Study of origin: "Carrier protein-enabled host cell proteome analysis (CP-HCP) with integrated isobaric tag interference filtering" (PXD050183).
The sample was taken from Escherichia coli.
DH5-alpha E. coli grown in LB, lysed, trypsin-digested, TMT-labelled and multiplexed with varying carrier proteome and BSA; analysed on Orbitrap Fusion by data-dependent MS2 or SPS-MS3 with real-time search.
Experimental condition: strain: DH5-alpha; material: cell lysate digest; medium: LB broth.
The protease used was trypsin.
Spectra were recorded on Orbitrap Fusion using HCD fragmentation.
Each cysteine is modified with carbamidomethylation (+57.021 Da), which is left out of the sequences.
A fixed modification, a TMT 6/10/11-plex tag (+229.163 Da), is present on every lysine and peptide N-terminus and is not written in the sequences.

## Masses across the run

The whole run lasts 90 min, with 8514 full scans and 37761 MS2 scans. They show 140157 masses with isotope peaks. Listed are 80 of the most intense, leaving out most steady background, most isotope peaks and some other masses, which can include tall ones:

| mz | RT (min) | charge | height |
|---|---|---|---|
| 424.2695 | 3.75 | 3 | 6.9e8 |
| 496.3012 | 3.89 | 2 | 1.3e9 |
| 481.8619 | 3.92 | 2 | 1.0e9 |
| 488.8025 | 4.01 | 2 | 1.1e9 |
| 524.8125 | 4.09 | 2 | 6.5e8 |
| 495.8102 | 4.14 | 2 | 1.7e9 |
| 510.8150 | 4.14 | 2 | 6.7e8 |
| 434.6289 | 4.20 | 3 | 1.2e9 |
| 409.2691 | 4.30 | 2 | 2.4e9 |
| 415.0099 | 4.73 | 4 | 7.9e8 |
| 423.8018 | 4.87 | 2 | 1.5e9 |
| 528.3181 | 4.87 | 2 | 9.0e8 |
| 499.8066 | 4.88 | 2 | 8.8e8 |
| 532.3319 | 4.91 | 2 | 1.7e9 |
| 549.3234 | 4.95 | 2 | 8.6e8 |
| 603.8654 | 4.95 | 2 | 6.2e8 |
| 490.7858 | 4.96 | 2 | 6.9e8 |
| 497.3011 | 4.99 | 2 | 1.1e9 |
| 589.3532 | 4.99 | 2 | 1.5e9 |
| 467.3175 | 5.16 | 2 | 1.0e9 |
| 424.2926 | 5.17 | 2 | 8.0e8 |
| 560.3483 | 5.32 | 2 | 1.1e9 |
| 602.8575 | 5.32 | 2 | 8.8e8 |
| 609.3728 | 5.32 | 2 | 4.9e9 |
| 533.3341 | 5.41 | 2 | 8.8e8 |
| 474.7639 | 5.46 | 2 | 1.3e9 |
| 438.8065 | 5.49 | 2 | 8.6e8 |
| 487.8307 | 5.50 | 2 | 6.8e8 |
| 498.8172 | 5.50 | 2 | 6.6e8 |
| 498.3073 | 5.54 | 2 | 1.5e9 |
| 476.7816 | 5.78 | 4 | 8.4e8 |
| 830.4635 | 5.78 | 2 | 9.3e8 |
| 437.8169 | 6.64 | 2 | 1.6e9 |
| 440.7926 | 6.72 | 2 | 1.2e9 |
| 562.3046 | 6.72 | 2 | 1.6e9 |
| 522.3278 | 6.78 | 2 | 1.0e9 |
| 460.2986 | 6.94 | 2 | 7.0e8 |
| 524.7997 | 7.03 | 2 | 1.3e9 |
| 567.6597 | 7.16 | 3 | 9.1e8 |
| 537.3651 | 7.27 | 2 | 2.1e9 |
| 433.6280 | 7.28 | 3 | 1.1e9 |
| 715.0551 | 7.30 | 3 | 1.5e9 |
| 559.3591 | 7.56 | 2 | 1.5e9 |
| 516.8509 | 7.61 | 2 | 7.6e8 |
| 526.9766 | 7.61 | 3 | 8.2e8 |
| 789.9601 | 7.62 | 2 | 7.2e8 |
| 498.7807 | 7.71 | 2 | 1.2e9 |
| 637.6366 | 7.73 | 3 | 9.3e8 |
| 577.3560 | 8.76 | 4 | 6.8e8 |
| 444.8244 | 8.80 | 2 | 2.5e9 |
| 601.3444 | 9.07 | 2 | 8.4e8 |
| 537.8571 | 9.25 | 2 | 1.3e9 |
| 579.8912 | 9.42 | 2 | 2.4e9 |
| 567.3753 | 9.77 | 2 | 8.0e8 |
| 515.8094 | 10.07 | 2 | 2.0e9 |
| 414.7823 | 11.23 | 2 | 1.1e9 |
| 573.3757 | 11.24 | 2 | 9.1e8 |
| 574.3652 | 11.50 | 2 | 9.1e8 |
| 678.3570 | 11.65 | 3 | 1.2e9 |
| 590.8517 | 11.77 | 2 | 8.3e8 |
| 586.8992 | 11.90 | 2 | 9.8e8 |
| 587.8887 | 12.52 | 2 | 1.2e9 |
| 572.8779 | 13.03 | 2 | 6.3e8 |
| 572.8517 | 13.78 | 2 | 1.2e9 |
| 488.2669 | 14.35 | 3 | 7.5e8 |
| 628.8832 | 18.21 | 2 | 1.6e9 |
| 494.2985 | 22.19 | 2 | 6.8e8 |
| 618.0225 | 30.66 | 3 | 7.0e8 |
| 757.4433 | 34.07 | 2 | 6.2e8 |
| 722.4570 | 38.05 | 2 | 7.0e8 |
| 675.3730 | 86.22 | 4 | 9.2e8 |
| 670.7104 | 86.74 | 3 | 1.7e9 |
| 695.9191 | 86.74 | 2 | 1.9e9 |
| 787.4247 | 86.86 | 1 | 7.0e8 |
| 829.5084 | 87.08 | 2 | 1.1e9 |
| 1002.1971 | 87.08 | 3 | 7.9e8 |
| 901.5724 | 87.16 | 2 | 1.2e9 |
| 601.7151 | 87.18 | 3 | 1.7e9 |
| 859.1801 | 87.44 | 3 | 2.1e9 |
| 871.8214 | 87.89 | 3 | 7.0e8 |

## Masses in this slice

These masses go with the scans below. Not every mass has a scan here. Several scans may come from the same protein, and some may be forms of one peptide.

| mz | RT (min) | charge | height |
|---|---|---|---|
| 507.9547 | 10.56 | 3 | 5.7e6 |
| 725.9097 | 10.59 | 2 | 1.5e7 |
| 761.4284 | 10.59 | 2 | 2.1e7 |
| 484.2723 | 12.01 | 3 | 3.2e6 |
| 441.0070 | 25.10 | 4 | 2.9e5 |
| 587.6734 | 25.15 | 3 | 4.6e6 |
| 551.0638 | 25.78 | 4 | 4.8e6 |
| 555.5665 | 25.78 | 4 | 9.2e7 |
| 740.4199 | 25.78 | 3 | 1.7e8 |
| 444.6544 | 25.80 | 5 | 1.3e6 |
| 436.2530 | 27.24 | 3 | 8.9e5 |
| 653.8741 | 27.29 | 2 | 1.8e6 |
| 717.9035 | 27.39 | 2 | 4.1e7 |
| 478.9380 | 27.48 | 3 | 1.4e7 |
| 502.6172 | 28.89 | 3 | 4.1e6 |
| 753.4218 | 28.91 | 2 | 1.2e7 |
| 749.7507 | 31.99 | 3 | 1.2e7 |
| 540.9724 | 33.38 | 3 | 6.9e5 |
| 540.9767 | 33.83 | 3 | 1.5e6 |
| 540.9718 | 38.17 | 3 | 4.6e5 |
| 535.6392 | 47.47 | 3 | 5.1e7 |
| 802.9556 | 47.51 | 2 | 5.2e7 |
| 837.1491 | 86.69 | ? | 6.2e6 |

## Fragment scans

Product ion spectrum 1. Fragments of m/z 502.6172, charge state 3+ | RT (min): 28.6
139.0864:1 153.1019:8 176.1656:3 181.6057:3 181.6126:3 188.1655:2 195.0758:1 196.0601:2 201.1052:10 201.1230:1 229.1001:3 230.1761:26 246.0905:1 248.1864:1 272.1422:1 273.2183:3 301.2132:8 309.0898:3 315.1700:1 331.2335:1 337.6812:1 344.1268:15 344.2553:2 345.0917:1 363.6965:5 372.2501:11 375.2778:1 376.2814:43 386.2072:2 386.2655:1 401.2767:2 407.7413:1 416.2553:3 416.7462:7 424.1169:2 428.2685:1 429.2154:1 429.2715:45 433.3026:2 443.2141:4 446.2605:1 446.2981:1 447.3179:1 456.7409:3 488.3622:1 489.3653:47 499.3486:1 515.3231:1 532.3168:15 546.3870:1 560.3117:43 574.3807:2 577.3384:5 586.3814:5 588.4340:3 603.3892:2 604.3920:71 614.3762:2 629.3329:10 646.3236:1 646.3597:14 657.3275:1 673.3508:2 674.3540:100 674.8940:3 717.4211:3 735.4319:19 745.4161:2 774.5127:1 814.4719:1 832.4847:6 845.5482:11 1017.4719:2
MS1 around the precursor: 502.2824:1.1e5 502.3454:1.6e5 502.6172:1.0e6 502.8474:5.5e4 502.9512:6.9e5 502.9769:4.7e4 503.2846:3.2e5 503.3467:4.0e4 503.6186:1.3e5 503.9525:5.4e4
Possible identities:
1) AAGMNPMDLK (99%)
Source protein: Chaperonin GroEL (groEL, P0A6F7)
Explained peaks:
- int. MN, 246.0905
- a1, 273.2183
- b1, 301.2132
- a2, 344.2553
- b2, 372.2501
- y1, 376.2814
- a3, 401.2767
- y5-18^2, 407.7413
- y5^2, 416.7462
- b3, 429.2715
- y2, 489.3653
- a4, 532.3168
- b4, 560.3117
- y3-18, 586.3814
- y3, 604.3920
- a5, 646.3597
- b5-17, 657.3275
- b5, 674.3540
- y4-18, 717.4211
- y4, 735.4319
- y5-18, 814.4719
- y5, 832.4847
- b8, 1017.4719

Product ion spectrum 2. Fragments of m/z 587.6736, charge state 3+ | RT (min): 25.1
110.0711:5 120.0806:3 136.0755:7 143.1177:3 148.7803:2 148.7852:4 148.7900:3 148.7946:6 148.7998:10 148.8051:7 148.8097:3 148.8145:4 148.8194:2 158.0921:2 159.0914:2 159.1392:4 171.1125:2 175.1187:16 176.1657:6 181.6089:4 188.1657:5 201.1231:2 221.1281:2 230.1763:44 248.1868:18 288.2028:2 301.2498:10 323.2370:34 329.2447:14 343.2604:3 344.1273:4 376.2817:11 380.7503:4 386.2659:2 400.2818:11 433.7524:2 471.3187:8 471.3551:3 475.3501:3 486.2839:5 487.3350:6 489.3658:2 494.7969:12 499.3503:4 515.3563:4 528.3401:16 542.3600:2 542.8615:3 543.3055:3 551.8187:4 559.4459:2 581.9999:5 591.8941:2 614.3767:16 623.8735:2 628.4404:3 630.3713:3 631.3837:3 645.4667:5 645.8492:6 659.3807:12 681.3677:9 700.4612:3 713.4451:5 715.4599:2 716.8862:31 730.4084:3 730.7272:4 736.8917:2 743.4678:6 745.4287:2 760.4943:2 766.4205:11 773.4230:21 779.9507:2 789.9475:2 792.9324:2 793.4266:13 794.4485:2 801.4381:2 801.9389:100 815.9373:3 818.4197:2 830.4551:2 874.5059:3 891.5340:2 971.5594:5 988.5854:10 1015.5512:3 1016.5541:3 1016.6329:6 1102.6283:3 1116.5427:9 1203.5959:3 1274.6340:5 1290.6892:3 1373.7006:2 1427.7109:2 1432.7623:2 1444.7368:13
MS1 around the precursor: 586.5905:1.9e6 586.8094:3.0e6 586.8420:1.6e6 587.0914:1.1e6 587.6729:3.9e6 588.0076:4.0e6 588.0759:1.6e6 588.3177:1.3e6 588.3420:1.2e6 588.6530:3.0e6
Possible identities:
1) VAAGMNPMDLKR (99%)
Source protein: Chaperonin GroEL (groEL, P0A6F7)
Explained peaks:
- y1-17, 158.0921
- y1, 175.1187
- a1, 301.2498
- y3^2, 323.2370
- b1, 329.2447
- int. PMD, 344.1273
- y4^2, 380.7503
- b2, 400.2818
- b3, 471.3187
- y6-17^2, 486.2839
- y6^2, 494.7969
- y2-17, 515.3563
- b4, 528.3401
- y7-17^2, 543.3055
- y7^2, 551.8187
- precursor-17^3, 581.9999
- y3-17, 628.4404
- a5, 631.3837
- y3, 645.4667
- y9^2, 645.8492
- b5, 659.3807
- y10^2, 681.3677
- y11^2, 716.8862
- y4-17, 743.4678
- a6, 745.4287
- y4, 760.4943
- b6, 773.4230
- y5-17, 874.5059
- y5, 891.5340
- y6-17, 971.5594
- y6, 988.5854
- y7, 1102.6283
- b9, 1116.5427
- y9, 1290.6892
- y11, 1432.7623

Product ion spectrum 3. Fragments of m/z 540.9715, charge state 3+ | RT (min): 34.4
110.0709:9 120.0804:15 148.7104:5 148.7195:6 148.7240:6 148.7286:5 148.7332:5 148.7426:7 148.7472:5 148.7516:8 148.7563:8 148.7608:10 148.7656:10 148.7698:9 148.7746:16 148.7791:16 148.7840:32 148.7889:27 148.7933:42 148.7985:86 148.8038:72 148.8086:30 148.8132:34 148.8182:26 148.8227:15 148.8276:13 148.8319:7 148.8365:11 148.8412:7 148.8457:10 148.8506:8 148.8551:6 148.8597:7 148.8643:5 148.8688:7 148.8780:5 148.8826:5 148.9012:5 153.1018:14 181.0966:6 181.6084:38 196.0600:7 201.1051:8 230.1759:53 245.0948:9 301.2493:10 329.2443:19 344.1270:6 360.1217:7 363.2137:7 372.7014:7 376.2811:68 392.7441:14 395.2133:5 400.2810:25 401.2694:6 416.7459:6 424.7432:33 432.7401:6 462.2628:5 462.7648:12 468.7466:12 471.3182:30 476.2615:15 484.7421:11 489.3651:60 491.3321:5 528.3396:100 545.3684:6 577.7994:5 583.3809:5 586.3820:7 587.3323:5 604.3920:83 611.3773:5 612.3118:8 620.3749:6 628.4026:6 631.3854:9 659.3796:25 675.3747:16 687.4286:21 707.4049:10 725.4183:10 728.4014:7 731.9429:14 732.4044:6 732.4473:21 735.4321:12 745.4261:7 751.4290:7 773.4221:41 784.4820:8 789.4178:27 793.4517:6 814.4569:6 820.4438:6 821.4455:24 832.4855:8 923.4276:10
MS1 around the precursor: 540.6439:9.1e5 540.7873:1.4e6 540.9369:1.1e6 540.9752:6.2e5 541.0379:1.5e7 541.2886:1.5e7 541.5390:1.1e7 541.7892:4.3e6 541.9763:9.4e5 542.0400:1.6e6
Against scan 1, this peptide measures about 115.06 Da heavier. Recurring here: that scan's y1, y2, y3, y4, y5 and y5^2. Moved by the same mass: scan 1's b4 to 675.3747 (b5 here), b5 to 789.4178 (b6 here).
Possible identities:
1) VAAGM[Oxidation]NPMDLK (90%)
2) VAAGMNPM[Oxidation]DLK (10%)
Localization is not certain.
Source protein: Chaperonin GroEL (groEL, P0A6F7)
Explained peaks (top candidate):
- a1, 301.2493
- b1, 329.2443
- y1, 376.2811
- b2, 400.2810
- y5^2, 416.7459
- b3, 471.3182
- y2, 489.3651
- b4, 528.3396
- y3-18, 586.3820
- y3, 604.3920
- b5-64, 611.3773
- b5, 675.3747
- b6-64, 725.4183
- y4, 735.4321
- b6, 789.4178
- y5, 832.4855

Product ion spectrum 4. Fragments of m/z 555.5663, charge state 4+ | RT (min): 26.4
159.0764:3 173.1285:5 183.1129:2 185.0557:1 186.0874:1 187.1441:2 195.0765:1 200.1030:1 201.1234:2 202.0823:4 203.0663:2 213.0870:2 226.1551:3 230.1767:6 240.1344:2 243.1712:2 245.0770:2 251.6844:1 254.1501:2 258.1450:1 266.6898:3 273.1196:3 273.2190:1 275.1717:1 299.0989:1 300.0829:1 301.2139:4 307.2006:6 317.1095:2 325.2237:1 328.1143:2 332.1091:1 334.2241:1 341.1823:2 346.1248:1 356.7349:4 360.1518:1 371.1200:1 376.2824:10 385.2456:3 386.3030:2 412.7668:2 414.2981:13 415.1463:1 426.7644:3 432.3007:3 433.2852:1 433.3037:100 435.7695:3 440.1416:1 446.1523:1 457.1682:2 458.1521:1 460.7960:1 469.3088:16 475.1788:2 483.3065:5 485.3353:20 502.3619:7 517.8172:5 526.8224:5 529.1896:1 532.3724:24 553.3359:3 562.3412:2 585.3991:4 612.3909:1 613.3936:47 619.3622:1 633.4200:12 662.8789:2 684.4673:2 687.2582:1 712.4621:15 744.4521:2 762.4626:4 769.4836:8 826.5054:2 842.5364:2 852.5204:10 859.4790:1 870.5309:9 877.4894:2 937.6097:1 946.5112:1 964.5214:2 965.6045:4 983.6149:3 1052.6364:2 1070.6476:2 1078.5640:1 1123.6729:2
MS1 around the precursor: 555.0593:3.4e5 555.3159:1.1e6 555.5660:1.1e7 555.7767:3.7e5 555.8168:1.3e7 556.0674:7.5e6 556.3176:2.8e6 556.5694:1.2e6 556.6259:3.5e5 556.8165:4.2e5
Possible identities:
1) AIAQVGTISANSDETVGK (99%)
Source protein: Chaperonin GroEL (groEL, P0A6F7)
Explained peaks:
- int. GT, 159.0764
- int. IS-28, 173.1285
- int. IS-18, 183.1129
- int. SD-18, 185.0557
- int. AN, 186.0874
- int. AQ, 200.1030
- int. IS, 201.1234
- int. NS, 202.0823
- int. SD, 203.0663
- int. VGT-18, 240.1344
- int. DE, 245.0770
- int. VGT, 258.1450
- y3^2, 266.6898
- int. SAN, 273.1196
- a1, 273.2190
- int. NSD-18, 299.0989
- b1, 301.2139
- int. NSD, 317.1095
- int. DET-18, 328.1143
- int. SDE, 332.1091
- int. DET, 346.1248
- int. SANS, 360.1518
- y1, 376.2824
- a2, 386.3030
- b2, 414.2981
- y2, 433.3037
- int. NSDE, 446.1523
- b3, 485.3353
- y3, 532.3724
- a4, 585.3991
- b4, 613.3936
- y4, 633.4200
- a5, 684.4673
- b5, 712.4621
- y5-18, 744.4521
- y5, 762.4626
- b6, 769.4836
- a7, 842.5364
- b7-18, 852.5204
- y6-18, 859.4790
- b7, 870.5309
- y6, 877.4894
- y7-18, 946.5112
- y7, 964.5214
- b8-18, 965.6045
- b8, 983.6149
- b9-18, 1052.6364
- b9, 1070.6476
- y8, 1078.5640
- b10-18, 1123.6729

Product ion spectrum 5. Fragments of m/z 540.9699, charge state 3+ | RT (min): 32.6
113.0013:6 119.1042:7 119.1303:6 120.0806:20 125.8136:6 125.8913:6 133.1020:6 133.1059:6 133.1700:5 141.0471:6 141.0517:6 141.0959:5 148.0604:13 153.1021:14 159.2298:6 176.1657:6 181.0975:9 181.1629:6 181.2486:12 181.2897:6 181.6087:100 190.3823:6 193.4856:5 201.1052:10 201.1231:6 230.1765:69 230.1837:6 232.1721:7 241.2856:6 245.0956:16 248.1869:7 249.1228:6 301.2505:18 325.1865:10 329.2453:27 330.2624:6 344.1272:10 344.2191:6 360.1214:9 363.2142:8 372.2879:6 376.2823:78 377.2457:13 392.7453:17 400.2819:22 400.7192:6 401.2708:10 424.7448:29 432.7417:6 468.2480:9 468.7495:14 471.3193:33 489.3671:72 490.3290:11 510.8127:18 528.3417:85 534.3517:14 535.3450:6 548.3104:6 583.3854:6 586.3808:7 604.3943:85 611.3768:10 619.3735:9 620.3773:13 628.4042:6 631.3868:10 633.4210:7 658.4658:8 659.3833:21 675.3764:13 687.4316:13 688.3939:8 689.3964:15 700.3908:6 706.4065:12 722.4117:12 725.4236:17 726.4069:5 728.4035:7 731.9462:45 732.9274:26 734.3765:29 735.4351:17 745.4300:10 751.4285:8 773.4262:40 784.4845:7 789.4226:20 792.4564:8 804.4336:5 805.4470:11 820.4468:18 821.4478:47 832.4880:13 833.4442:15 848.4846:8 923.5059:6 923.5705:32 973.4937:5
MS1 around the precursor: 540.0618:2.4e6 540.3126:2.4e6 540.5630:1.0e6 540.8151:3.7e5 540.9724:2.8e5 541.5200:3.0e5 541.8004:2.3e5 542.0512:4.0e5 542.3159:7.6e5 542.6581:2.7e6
Same precursor as scan 3, but 2 min earlier. A modification may sit on another residue here, which would move the fragments between the two sites. Shared peaks include scan 3's b1, b2, b3, b4, y1, y2 and y3.
Possible identities:
1) VAAGMNPM[Oxidation]DLK (80%)
2) VAAGM[Oxidation]NPMDLK (20%)
Localization is not certain.
Source protein: Chaperonin GroEL (groEL, P0A6F7)
Explained peaks (top candidate):
- a1, 301.2505
- b1, 329.2453
- a2, 372.2879
- y1, 376.2823
- y5-64^2, 392.7453
- b2, 400.2819
- y5^2, 424.7448
- b3, 471.3193
- y2, 489.3671
- b4, 528.3417
- y3-18, 586.3808
- y3, 604.3943
- a5, 631.3868
- b5, 659.3833
- y4-64, 687.4316
- a6, 745.4300
- y4, 751.4285
- b6, 773.4262
- y5-64, 784.4845
- y5, 848.4846

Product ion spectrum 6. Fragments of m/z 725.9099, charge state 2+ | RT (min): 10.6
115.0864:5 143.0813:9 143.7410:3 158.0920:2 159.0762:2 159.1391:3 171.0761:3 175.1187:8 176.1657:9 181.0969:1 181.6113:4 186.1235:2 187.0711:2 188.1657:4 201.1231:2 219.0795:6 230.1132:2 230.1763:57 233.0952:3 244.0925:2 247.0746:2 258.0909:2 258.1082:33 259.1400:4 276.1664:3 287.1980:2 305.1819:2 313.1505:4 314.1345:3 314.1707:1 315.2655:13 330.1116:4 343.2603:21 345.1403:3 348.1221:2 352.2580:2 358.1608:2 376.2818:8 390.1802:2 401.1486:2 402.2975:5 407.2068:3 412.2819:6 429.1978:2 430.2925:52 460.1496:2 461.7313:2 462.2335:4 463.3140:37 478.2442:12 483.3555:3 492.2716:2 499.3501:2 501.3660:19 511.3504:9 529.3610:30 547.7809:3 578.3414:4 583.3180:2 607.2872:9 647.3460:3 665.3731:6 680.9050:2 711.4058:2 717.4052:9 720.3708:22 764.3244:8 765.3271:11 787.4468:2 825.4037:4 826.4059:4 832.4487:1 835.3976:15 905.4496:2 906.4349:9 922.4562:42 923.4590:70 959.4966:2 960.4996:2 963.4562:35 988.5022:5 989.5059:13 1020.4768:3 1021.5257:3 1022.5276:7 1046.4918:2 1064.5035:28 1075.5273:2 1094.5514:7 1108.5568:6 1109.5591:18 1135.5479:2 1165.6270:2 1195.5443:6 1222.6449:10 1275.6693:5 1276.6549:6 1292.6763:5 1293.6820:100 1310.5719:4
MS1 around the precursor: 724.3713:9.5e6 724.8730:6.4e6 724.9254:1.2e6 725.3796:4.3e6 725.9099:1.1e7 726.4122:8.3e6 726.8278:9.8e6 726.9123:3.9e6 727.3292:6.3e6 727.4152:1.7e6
Possible identities:
1) LSVPCSDSK (99%)
Source protein: Chaperonin GroEL (groEL, P0A6F7)
Explained peaks:
- a1, 315.2655
- b1, 343.2603
- y1, 376.2818
- a2, 402.2975
- b2-18, 412.2819
- b2, 430.2925
- y6^2, 461.7313
- y2, 463.3140
- a3, 501.3660
- b3-18, 511.3504
- b3, 529.3610
- y3, 578.3414
- y4, 665.3731
- precursor-17^2, 717.4052
- y5, 825.4037
- y5+i, 826.4059
- y6, 922.4562
- b7, 988.5022
- y7, 1021.5257
- b8, 1075.5273
- y8, 1108.5568

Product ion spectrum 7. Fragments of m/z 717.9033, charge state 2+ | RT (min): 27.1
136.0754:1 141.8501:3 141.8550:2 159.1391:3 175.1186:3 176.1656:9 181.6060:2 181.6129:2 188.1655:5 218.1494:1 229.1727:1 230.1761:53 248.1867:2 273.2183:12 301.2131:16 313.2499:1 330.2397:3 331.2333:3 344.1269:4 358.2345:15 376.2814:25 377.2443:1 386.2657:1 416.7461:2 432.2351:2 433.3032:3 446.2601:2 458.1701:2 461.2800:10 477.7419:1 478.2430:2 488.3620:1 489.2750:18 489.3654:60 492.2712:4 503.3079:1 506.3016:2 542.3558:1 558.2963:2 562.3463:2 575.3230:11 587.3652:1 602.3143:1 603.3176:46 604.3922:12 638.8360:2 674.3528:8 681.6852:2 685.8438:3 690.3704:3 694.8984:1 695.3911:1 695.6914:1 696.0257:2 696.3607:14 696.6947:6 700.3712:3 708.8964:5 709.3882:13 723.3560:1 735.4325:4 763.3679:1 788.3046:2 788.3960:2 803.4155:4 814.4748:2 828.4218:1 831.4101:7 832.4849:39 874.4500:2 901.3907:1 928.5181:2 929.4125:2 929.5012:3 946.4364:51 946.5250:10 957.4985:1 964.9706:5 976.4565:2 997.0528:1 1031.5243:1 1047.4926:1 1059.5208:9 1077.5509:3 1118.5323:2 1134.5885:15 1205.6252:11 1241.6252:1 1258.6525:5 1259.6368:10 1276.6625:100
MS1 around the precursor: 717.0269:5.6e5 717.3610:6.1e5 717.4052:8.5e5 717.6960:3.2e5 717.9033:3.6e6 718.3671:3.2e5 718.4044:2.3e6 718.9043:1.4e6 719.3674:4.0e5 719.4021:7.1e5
Relative to scan 1, this peptide measures about 71.04 Da lighter. Shared peaks include that scan's b1, y1, y2, y3, y4, y5 and y5^2. Shifted by that mass: scan 1's b3 to 358.2345 (b2 here), b4 to 489.2750 (b3 here), b5 to 603.3176 (b4 here), b8 to 946.4364 (b7 here).
Possible identities:
1) AGMNPMDLK (99%)
Source protein: Chaperonin GroEL (groEL, P0A6F7)
Explained peaks:
- a1, 273.2183
- b1, 301.2131
- a2, 330.2397
- int. PMD, 344.1269
- b2, 358.2345
- y1, 376.2814
- y5^2, 416.7461
- int. NPMD, 458.1701
- a3, 461.2800
- b3, 489.2750
- y2, 489.3654
- a4, 575.3230
- y3-17, 587.3652
- b4, 603.3176
- y3, 604.3922
- b5, 700.3712
- precursor-18^2, 708.8964
- precursor-17^2, 709.3882
- y4, 735.4325
- a6, 803.4155
- y5-18, 814.4748
- b6, 831.4101
- y5, 832.4849
- y6-18, 928.5181
- b7-17, 929.4125
- y6-17, 929.5012
- b7, 946.4364
- y6, 946.5250
- a8, 1031.5243
- b8, 1059.5208
- y7, 1077.5509
- y8, 1134.5885

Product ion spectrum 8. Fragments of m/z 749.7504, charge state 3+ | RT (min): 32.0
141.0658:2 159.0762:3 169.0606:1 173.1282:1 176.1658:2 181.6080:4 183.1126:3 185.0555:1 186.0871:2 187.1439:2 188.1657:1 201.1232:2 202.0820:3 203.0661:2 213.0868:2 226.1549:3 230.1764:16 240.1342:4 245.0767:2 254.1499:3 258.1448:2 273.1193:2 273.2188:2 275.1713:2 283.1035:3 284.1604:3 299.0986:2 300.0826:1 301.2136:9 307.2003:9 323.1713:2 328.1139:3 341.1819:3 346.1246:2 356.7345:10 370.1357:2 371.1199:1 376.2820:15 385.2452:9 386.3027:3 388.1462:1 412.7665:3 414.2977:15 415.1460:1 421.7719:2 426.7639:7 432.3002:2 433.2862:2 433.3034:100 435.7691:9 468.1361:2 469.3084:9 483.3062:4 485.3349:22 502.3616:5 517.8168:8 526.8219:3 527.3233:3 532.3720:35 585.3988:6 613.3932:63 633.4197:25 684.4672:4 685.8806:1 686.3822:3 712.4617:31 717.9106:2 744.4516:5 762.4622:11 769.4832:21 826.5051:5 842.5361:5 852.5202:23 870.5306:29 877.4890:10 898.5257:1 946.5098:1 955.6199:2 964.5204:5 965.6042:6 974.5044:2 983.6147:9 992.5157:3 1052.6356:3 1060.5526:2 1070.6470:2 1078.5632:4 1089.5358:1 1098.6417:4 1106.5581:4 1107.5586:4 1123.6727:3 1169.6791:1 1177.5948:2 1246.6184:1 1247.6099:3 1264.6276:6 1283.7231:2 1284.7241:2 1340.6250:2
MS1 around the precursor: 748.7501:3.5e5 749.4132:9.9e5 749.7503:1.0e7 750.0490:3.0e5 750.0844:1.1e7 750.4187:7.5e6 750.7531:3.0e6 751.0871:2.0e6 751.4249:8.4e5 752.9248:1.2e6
Compared with scan 4, the neutral mass is about 27.99 Da heavier. Recurring here: scan 4's b8, b9, y1, y2, y3, y4, y5 and y6. Moved by the same mass: scan 4's y7 to 992.5157, y8 to 1106.5581.
Possible identities:
1) AIAQVGTISANS[Formyl]DETVGK (60%)
2) AIAQVGTIS[Formyl]ANSDETVGK (10%)
3) another sequence or form (30%)
Localization is not certain.
Source protein: Chaperonin GroEL (groEL, P0A6F7), if the peptide is right
Explained peaks (top candidate):
- int. GT-18, 141.0658
- int. GT, 159.0762
- int. IS-28, 173.1282
- int. IS-18, 183.1126
- int. AN, 186.0871
- int. IS, 201.1232
- int. VGT-18, 240.1342
- int. DE, 245.0767
- int. VGT, 258.1448
- int. SAN, 273.1193
- a1, 273.2188
- b1, 301.2136
- int. DET-18, 328.1139
- int. DET, 346.1246
- y1, 376.2820
- a2, 386.3027
- int. SANS[Formyl], 388.1462
- b2, 414.2977
- y2, 433.3034
- b3, 485.3349
- y3, 532.3720
- a4, 585.3988
- b4, 613.3932
- y4, 633.4197
- a5, 684.4672
- b5, 712.4617
- y5-18, 744.4516
- y5, 762.4622
- b6, 769.4832
- a7, 842.5361
- b7-18, 852.5202
- b7, 870.5306
- y6, 877.4890
- a8, 955.6199
- b8-18, 965.6042
- y7-18, 974.5044
- b8, 983.6147
- y7, 992.5157
- b9-18, 1052.6356
- b9, 1070.6470
- y8-17, 1089.5358
- y8, 1106.5581
- y8+i, 1107.5586
- b10-18, 1123.6727
- y9, 1177.5948
- y10-18, 1246.6184
- y10-17, 1247.6099
- y10, 1264.6276

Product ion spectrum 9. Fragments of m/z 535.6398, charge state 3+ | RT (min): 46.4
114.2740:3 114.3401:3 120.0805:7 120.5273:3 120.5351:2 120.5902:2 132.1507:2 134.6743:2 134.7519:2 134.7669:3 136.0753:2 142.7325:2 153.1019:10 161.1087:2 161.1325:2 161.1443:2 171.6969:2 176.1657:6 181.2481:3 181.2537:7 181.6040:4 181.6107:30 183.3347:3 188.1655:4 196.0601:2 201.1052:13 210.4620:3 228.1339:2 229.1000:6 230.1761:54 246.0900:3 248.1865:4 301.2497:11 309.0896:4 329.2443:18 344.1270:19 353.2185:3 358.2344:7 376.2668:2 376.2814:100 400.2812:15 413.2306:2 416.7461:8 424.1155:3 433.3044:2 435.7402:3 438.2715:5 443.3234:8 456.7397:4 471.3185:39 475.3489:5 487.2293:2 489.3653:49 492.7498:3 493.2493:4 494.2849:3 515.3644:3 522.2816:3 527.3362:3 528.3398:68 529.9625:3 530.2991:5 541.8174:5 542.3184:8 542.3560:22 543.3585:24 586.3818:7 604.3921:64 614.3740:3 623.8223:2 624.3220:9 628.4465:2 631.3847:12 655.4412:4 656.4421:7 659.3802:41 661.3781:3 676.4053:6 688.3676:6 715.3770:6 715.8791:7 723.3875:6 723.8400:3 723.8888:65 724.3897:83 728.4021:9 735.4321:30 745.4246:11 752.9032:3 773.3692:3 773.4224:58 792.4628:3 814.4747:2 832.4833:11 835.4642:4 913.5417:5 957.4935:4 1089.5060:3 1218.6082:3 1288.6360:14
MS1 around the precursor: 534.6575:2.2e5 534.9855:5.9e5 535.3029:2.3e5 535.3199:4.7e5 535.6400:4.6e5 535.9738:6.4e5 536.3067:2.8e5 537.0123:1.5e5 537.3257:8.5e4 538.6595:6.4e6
Compared with scan 3, the neutral mass is about 16.00 Da lighter. Recurring here: that scan's b3, b4, y1, y2, y3, y4, y5 and y5^2. Shifted by that mass: that scan's b5 to 659.3802, b6 to 773.4224.
Possible identities:
1) VAAGMNPMDLK (99%)
Source protein: Chaperonin GroEL (groEL, P0A6F7)
Explained peaks:
- a1, 301.2497
- b1, 329.2443
- y1, 376.2814
- b2, 400.2812
- y5^2, 416.7461
- a3, 443.3234
- b3, 471.3185
- y2, 489.3653
- b4, 528.3398
- precursor-17^3, 529.9625
- precursor-17^3+i, 530.2991
- y3-18, 586.3818
- y3, 604.3921
- a5, 631.3847
- b5, 659.3802
- y4, 735.4321
- a6, 745.4246
- b6, 773.4224
- y5-18, 814.4747
- y5, 832.4833

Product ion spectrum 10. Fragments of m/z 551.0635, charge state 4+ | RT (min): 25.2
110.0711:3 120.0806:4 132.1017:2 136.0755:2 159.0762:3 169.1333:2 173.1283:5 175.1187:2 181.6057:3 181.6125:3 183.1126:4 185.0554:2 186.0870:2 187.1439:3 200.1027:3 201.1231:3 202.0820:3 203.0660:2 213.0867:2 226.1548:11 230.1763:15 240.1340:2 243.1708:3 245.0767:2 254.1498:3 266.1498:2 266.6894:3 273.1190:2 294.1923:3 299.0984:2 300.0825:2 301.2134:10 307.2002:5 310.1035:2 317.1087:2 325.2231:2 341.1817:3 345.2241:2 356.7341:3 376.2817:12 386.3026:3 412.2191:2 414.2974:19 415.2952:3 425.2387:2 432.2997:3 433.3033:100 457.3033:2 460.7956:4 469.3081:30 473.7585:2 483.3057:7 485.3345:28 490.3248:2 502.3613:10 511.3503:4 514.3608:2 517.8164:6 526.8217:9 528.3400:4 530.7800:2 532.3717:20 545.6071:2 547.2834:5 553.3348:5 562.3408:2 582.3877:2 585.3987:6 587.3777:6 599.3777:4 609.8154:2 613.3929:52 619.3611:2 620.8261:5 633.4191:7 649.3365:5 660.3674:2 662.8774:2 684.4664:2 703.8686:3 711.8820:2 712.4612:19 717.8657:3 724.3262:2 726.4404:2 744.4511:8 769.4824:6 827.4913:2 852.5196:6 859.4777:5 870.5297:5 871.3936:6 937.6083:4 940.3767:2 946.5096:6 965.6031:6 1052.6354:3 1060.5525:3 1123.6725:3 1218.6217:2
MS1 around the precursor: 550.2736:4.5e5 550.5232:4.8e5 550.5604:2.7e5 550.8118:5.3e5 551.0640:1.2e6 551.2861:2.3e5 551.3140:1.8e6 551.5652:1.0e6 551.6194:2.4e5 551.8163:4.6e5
Compared with scan 4, this peptide measures about 18.01 Da lighter. The peaks in common include that scan's b5, b6, b7, y1, y2, y3, y3^2 and y4. Shifted by that mass: scan 4's y5 to 744.4511, y6 to 859.4777, y7 to 946.5096, y8 to 1060.5525.
Possible identities:
1) AIAQVGTISANSDE[Dehydrated]TVGK (70%)
2) AIAQVGTISANSD[Dehydrated]ETVGK (5%)
3) another sequence or form (25%)
Localization is not certain.
Source protein: Chaperonin GroEL (groEL, P0A6F7), if the peptide is right
Explained peaks (top candidate):
- int. GT, 159.0762
- int. IS-28, 173.1283
- int. IS-18, 183.1126
- int. SD-18, 185.0554
- int. AN, 186.0870
- int. AQ, 200.1027
- int. IS, 201.1231
- int. NS, 202.0820
- int. SD, 203.0660
- int. E[Dehydrated]T, 213.0867
- y3^2, 266.6894
- int. SAN, 273.1190
- b1, 301.2134
- y1, 376.2817
- a2, 386.3026
- b2, 414.2974
- y2, 433.3033
- y7^2, 473.7585
- b3, 485.3345
- y3-18, 514.3608
- y8^2, 530.7800
- y3, 532.3717
- a4, 585.3987
- y10^2, 609.8154
- b4, 613.3929
- y4, 633.4191
- a5, 684.4664
- b5, 712.4612
- y5-18, 726.4404
- y5, 744.4511
- b6, 769.4824
- b7-18, 852.5196
- y6, 859.4777
- b7, 870.5297
- y7, 946.5096
- b8-18, 965.6031
- b9-18, 1052.6354
- y8, 1060.5525
- b10-18, 1123.6725
- y10, 1218.6217

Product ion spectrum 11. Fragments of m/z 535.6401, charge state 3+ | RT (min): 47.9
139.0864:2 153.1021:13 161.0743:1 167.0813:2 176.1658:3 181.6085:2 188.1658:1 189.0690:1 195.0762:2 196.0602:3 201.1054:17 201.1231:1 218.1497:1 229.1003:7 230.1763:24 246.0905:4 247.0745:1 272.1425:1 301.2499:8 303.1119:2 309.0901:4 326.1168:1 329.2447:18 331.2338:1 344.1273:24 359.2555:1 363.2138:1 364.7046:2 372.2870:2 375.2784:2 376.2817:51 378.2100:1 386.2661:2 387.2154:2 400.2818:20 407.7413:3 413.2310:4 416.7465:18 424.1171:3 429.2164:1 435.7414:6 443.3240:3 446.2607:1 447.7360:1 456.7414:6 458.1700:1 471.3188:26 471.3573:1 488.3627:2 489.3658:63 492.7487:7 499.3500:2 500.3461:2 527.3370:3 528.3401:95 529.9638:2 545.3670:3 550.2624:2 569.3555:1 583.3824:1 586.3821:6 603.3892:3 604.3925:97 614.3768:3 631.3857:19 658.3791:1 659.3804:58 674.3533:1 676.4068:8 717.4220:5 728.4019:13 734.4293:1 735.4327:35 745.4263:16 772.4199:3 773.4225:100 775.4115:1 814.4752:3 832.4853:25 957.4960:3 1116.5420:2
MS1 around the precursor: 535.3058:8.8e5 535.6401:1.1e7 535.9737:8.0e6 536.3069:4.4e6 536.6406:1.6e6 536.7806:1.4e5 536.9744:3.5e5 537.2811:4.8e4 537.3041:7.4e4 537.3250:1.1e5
The same precursor as scan 9, but 2 min later. Shared peaks include scan 9's b5, b6, y1, y2, y3, y4, y5 and y5^2.
Possible identities:
1) VAAGMNPMDLK (99%)
Source protein: Chaperonin GroEL (groEL, P0A6F7)
Explained peaks:
- int. GM-28, 161.0743
- int. GM, 189.0690
- int. PM-28, 201.1054
- int. PM, 229.1003
- a1, 301.2499
- b1, 329.2447
- y1-17, 359.2555
- a2, 372.2870
- y1, 376.2817
- b2, 400.2818
- y5-18^2, 407.7413
- y5^2, 416.7465
- a3, 443.3240
- b3, 471.3188
- y2-18, 471.3573
- y2, 489.3658
- a4, 500.3461
- b4, 528.3401
- precursor-17^3, 529.9638
- y3-18, 586.3821
- y3, 604.3925
- a5, 631.3857
- b5, 659.3804
- y4-18, 717.4220
- y4, 735.4327
- a6, 745.4263
- b6, 773.4225
- y5-18, 814.4752
- y5, 832.4853
- b9, 1116.5420

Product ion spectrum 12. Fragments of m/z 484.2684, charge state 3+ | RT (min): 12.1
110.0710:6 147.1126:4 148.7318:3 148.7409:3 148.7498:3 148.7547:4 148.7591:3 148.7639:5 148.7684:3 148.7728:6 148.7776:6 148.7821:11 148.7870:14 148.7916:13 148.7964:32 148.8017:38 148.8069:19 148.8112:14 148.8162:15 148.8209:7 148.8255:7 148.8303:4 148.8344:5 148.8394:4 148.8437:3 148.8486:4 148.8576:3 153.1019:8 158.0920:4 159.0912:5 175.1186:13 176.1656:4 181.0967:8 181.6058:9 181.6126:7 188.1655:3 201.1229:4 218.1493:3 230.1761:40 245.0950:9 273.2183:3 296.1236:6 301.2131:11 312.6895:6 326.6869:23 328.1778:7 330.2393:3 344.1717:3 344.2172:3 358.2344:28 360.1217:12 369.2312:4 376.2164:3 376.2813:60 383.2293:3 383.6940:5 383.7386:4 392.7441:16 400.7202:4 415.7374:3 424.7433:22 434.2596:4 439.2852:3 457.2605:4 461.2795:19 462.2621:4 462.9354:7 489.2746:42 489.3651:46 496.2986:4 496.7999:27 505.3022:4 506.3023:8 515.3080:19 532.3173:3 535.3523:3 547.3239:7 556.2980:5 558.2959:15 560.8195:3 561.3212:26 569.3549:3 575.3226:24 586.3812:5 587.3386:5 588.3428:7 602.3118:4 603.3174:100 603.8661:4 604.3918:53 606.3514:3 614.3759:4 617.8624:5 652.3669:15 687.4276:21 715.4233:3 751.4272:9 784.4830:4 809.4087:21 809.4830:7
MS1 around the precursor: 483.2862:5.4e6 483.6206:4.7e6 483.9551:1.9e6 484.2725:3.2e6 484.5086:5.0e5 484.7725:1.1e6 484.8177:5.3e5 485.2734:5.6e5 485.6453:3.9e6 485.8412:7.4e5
Against scan 7, this peptide measures about 15.99 Da heavier. Shared peaks include that scan's b1, b2, b3, b4, y1, y2 and y3. Moved by the same mass, divided by the ion's charge: that scan's y4 to 751.4272, y5^2 to 424.7433.
Possible identities:
1) AGMNPM[Oxidation]DLK (99%)
Source protein: Chaperonin GroEL (groEL, P0A6F7)
Explained peaks:
- a1, 273.2183
- b1, 301.2131
- a2, 330.2393
- y4-64^2, 344.2172
- b2, 358.2344
- y4^2, 376.2164
- y1, 376.2813
- y5-64^2, 392.7441
- y5-18^2, 415.7374
- y5^2, 424.7433
- a3, 461.2795
- precursor-64^3, 462.9354
- b3, 489.2746
- y2, 489.3651
- a4, 575.3226
- y3-18, 586.3812
- b4, 603.3174
- y3, 604.3918
- y4-64, 687.4276
- y4, 751.4272
- y5-64, 784.4830

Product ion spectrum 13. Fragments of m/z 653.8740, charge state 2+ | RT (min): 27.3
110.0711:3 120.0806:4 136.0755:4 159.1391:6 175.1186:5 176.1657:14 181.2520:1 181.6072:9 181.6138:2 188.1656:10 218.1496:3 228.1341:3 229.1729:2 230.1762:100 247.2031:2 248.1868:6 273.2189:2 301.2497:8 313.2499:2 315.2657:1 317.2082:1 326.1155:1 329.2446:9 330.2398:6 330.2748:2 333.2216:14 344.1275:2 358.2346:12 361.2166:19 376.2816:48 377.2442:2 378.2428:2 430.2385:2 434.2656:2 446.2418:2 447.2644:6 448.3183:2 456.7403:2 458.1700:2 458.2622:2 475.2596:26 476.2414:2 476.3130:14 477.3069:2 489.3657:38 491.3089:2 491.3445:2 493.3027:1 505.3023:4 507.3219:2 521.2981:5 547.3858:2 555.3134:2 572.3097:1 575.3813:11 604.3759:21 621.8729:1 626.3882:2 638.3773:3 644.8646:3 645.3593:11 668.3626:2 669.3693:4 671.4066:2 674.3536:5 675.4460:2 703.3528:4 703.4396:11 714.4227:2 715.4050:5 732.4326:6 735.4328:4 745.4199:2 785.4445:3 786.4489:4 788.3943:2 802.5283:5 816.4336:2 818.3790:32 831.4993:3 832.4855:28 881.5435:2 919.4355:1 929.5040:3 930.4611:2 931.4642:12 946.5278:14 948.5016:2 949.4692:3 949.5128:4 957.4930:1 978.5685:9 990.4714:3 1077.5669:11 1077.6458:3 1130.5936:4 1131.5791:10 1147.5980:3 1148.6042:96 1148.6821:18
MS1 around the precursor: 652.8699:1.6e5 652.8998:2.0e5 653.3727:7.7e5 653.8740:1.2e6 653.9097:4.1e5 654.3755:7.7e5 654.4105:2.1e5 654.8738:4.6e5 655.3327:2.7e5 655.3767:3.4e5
Against scan 7, the neutral mass is about 128.06 Da lighter. Shared peaks include scan 7's y1, y2, y4, y5 and y6. Shifted by that mass: that scan's b3 to 361.2166 (b1 here), b4 to 475.2596 (b2 here), b5 to 572.3097 (b3 here), b6 to 703.3528 (b4 here), b7 to 818.3790 (b5 here).
Possible identities:
1) MNPMDLK (98%)
Source protein: Chaperonin GroEL (groEL, P0A6F7)
Explained peaks:
- a1, 333.2216
- int. PMD, 344.1275
- b1, 361.2166
- y1, 376.2816
- a2, 447.2644
- int. NPMD, 458.1700
- b2, 475.2596
- y2, 489.3657
- b3, 572.3097
- precursor-18^2, 644.8646
- precursor-17^2, 645.3593
- b4, 703.3528
- y4, 735.4328
- b5, 818.3790
- y5, 832.4855
- y6-17, 929.5040
- b6, 931.4642
- y6, 946.5278

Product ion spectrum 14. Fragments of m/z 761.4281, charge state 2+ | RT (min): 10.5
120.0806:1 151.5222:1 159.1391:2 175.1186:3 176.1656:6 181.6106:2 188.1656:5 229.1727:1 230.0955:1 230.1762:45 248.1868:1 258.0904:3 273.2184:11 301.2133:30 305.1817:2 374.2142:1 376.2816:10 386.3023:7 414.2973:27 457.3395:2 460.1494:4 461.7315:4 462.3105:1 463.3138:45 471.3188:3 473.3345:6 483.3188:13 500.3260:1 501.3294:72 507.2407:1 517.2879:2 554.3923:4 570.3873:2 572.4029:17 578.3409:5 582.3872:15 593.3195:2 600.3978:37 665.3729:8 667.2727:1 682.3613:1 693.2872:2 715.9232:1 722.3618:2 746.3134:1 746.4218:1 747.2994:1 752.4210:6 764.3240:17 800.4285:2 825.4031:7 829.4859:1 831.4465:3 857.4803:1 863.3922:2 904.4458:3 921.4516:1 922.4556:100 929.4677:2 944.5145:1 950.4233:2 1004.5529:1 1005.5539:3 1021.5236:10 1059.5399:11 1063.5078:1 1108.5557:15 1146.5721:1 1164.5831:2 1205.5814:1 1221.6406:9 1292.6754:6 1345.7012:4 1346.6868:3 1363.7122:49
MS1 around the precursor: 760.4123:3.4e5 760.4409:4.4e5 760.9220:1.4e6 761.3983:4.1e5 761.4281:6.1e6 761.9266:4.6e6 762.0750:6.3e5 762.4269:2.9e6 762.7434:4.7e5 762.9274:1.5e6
Relative to scan 6, this peptide measures about 71.04 Da heavier. The two peak together, so the shorter may have broken off the longer in the ion source. Recurring here: scan 6's y2, y3, y4, y5, y6, y6^2, y7 and y8. Moved by the same mass: scan 6's b1 to 414.2973 (b2 here), b2 to 501.3294 (b3 here), b3 to 600.3978 (b4 here), b7 to 1059.5399 (b8 here), b8 to 1146.5721 (b9 here).
Possible identities:
1) ALSVPCSDSK (99%)
Source protein: Chaperonin GroEL (groEL, P0A6F7)
Explained peaks:
- int. PC-28, 230.0955
- int. PC, 258.0904
- a1, 273.2184
- b1, 301.2133
- y1, 376.2816
- a2, 386.3023
- b2, 414.2973
- int. PCSD, 460.1494
- y6^2, 461.7315
- y2, 463.3138
- a3, 473.3345
- b3-18, 483.3188
- b3, 501.3294
- a4, 572.4029
- y3, 578.3409
- b4-18, 582.3872
- b4, 600.3978
- y4, 665.3729
- precursor-18^2, 752.4210
- y5, 825.4031
- a6, 829.4859
- b6, 857.4803
- y6-18, 904.4458
- y6, 922.4556
- b7, 944.5145
- y7, 1021.5236
- b8, 1059.5399
- y8, 1108.5557
- b9, 1146.5721
- y9, 1221.6406

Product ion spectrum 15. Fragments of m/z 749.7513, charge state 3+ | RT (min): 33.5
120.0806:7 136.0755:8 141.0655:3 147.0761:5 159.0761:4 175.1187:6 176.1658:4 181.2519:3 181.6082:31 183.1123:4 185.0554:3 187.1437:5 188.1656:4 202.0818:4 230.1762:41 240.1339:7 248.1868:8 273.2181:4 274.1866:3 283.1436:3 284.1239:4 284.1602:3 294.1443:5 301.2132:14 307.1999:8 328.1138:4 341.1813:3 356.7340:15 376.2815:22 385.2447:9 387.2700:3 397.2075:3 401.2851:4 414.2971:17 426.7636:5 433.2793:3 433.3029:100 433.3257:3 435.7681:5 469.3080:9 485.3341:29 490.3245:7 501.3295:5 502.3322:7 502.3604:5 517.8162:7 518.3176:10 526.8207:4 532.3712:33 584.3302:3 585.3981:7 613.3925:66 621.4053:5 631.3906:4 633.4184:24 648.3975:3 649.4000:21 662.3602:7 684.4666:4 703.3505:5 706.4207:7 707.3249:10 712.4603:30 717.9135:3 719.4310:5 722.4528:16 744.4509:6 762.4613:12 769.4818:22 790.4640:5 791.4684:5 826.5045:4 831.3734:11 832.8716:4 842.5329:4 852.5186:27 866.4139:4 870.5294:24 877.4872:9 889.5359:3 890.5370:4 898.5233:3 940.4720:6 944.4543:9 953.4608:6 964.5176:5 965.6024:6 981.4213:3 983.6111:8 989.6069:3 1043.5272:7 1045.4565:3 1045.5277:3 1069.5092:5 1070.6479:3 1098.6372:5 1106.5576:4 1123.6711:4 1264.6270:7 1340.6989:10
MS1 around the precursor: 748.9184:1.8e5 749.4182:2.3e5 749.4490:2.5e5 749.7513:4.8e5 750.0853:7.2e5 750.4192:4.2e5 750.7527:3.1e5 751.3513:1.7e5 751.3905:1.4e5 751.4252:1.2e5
Possible identities:
1) AIAQVGTISANS[Formyl]DETVGK (50%)
2) AIAQVGTIS[Formyl]ANSDETVGK (25%)
3) another sequence or form (25%)
Localization is not certain.
Source protein: Chaperonin GroEL (groEL, P0A6F7), if the peptide is right
Explained peaks (top candidate):
- int. GT-18, 141.0655
- int. GT, 159.0761
- a1, 273.2181
- b1, 301.2132
- y1, 376.2815
- b2, 414.2971
- y2, 433.3029
- b3, 485.3341
- y3, 532.3712
- a4, 585.3981
- b4, 613.3925
- y4, 633.4184
- a5, 684.4666
- b5, 712.4603
- y5-18, 744.4509
- y5, 762.4613
- b6, 769.4818
- a7, 842.5329
- b7-18, 852.5186
- b7, 870.5294
- y6, 877.4872
- b8-18, 965.6024
- b8, 983.6111
- b9, 1070.6479
- y8, 1106.5576
- b10-18, 1123.6711
- y10, 1264.6270

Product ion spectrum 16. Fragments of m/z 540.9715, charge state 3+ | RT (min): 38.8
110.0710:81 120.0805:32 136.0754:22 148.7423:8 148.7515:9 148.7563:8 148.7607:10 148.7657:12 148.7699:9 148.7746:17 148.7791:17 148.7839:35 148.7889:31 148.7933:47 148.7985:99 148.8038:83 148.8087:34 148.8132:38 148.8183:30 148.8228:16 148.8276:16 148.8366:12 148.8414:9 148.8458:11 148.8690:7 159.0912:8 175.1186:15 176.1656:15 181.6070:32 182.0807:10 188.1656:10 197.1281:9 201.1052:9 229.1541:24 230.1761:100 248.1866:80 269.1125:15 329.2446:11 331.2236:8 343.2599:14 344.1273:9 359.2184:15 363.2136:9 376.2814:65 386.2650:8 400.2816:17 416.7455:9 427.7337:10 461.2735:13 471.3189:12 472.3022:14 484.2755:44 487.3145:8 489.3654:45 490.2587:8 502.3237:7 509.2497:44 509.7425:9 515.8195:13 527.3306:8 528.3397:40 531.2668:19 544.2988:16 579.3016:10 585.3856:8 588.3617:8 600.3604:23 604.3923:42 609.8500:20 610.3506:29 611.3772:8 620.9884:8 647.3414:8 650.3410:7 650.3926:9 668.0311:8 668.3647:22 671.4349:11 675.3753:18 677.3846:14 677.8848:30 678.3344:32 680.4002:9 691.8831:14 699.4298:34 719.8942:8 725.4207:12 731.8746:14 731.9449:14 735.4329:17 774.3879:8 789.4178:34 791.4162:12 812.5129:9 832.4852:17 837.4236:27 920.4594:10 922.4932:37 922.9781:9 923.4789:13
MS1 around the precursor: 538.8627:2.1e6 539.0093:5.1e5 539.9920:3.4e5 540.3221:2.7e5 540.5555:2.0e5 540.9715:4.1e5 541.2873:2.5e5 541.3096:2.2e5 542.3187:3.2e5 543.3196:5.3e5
The same precursor as scan 3, but 4 min later. Shared peaks include scan 3's b5, b6, y1, y2, y3, y4, y5 and y5^2.
Possible identities:
1) VAAGM[Oxidation]NPMDLK (99%)
Source protein: Chaperonin GroEL (groEL, P0A6F7)
Explained peaks:
- b1, 329.2446
- y4-18^2, 359.2184
- y1, 376.2814
- b2, 400.2816
- y5^2, 416.7455
- b3, 471.3189
- y2, 489.3654
- b4, 528.3397
- y3, 604.3923
- b5-64, 611.3772
- b5, 675.3753
- b6-64, 725.4207
- y4, 735.4329
- b6, 789.4178
- y5, 832.4852

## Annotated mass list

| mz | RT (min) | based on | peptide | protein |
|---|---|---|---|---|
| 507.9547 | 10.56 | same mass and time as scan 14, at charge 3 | ALSVPCSDSK | groEL |
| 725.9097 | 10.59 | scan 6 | LSVPCSDSK | groEL |
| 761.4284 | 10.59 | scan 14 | ALSVPCSDSK | groEL |
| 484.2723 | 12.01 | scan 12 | AGMNPM[Oxidation]DLK | groEL |
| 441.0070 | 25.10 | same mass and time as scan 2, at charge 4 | VAAGMNPMDLKR | groEL |
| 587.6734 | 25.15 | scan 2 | VAAGMNPMDLKR | groEL |
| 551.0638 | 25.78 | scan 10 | AIAQVGTISANSDE[Dehydrated]TVGK (uncertain) | groEL, if the peptide is right |
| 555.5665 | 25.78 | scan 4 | AIAQVGTISANSDETVGK | groEL |
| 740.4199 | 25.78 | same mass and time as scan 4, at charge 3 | AIAQVGTISANSDETVGK | groEL |
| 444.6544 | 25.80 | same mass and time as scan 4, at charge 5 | AIAQVGTISANSDETVGK | groEL |
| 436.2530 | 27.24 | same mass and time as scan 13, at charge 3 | MNPMDLK | groEL |
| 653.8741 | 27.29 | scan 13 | MNPMDLK | groEL |
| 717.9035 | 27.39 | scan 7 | AGMNPMDLK | groEL |
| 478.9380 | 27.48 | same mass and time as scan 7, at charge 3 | AGMNPMDLK | groEL |
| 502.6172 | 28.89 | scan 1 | AAGMNPMDLK | groEL |
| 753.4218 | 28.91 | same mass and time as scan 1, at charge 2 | AAGMNPMDLK | groEL |
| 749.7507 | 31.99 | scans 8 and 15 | AIAQVGTISANS[Formyl]DETVGK (uncertain) | groEL, if the peptide is right |
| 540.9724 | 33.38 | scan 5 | VAAGMNPM[Oxidation]DLK (site uncertain) | groEL |
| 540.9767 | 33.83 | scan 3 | VAAGM[Oxidation]NPMDLK (site uncertain) | groEL |
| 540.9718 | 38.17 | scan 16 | VAAGM[Oxidation]NPMDLK | groEL |
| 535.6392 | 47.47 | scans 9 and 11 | VAAGMNPMDLK | groEL |
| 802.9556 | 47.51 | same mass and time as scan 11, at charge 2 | VAAGMNPMDLK | groEL |
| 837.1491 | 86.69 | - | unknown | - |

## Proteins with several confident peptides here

- Scans 1, 2, 3, 4, 5, 6, 7, 9, 11, 12, 13, 14 and 16: 8 peptides of Chaperonin GroEL (groEL, P0A6F7). These scans cover residues 107-118 and 133-160 of its 548 residues. Scans 8, 10 and 15 may belong here too.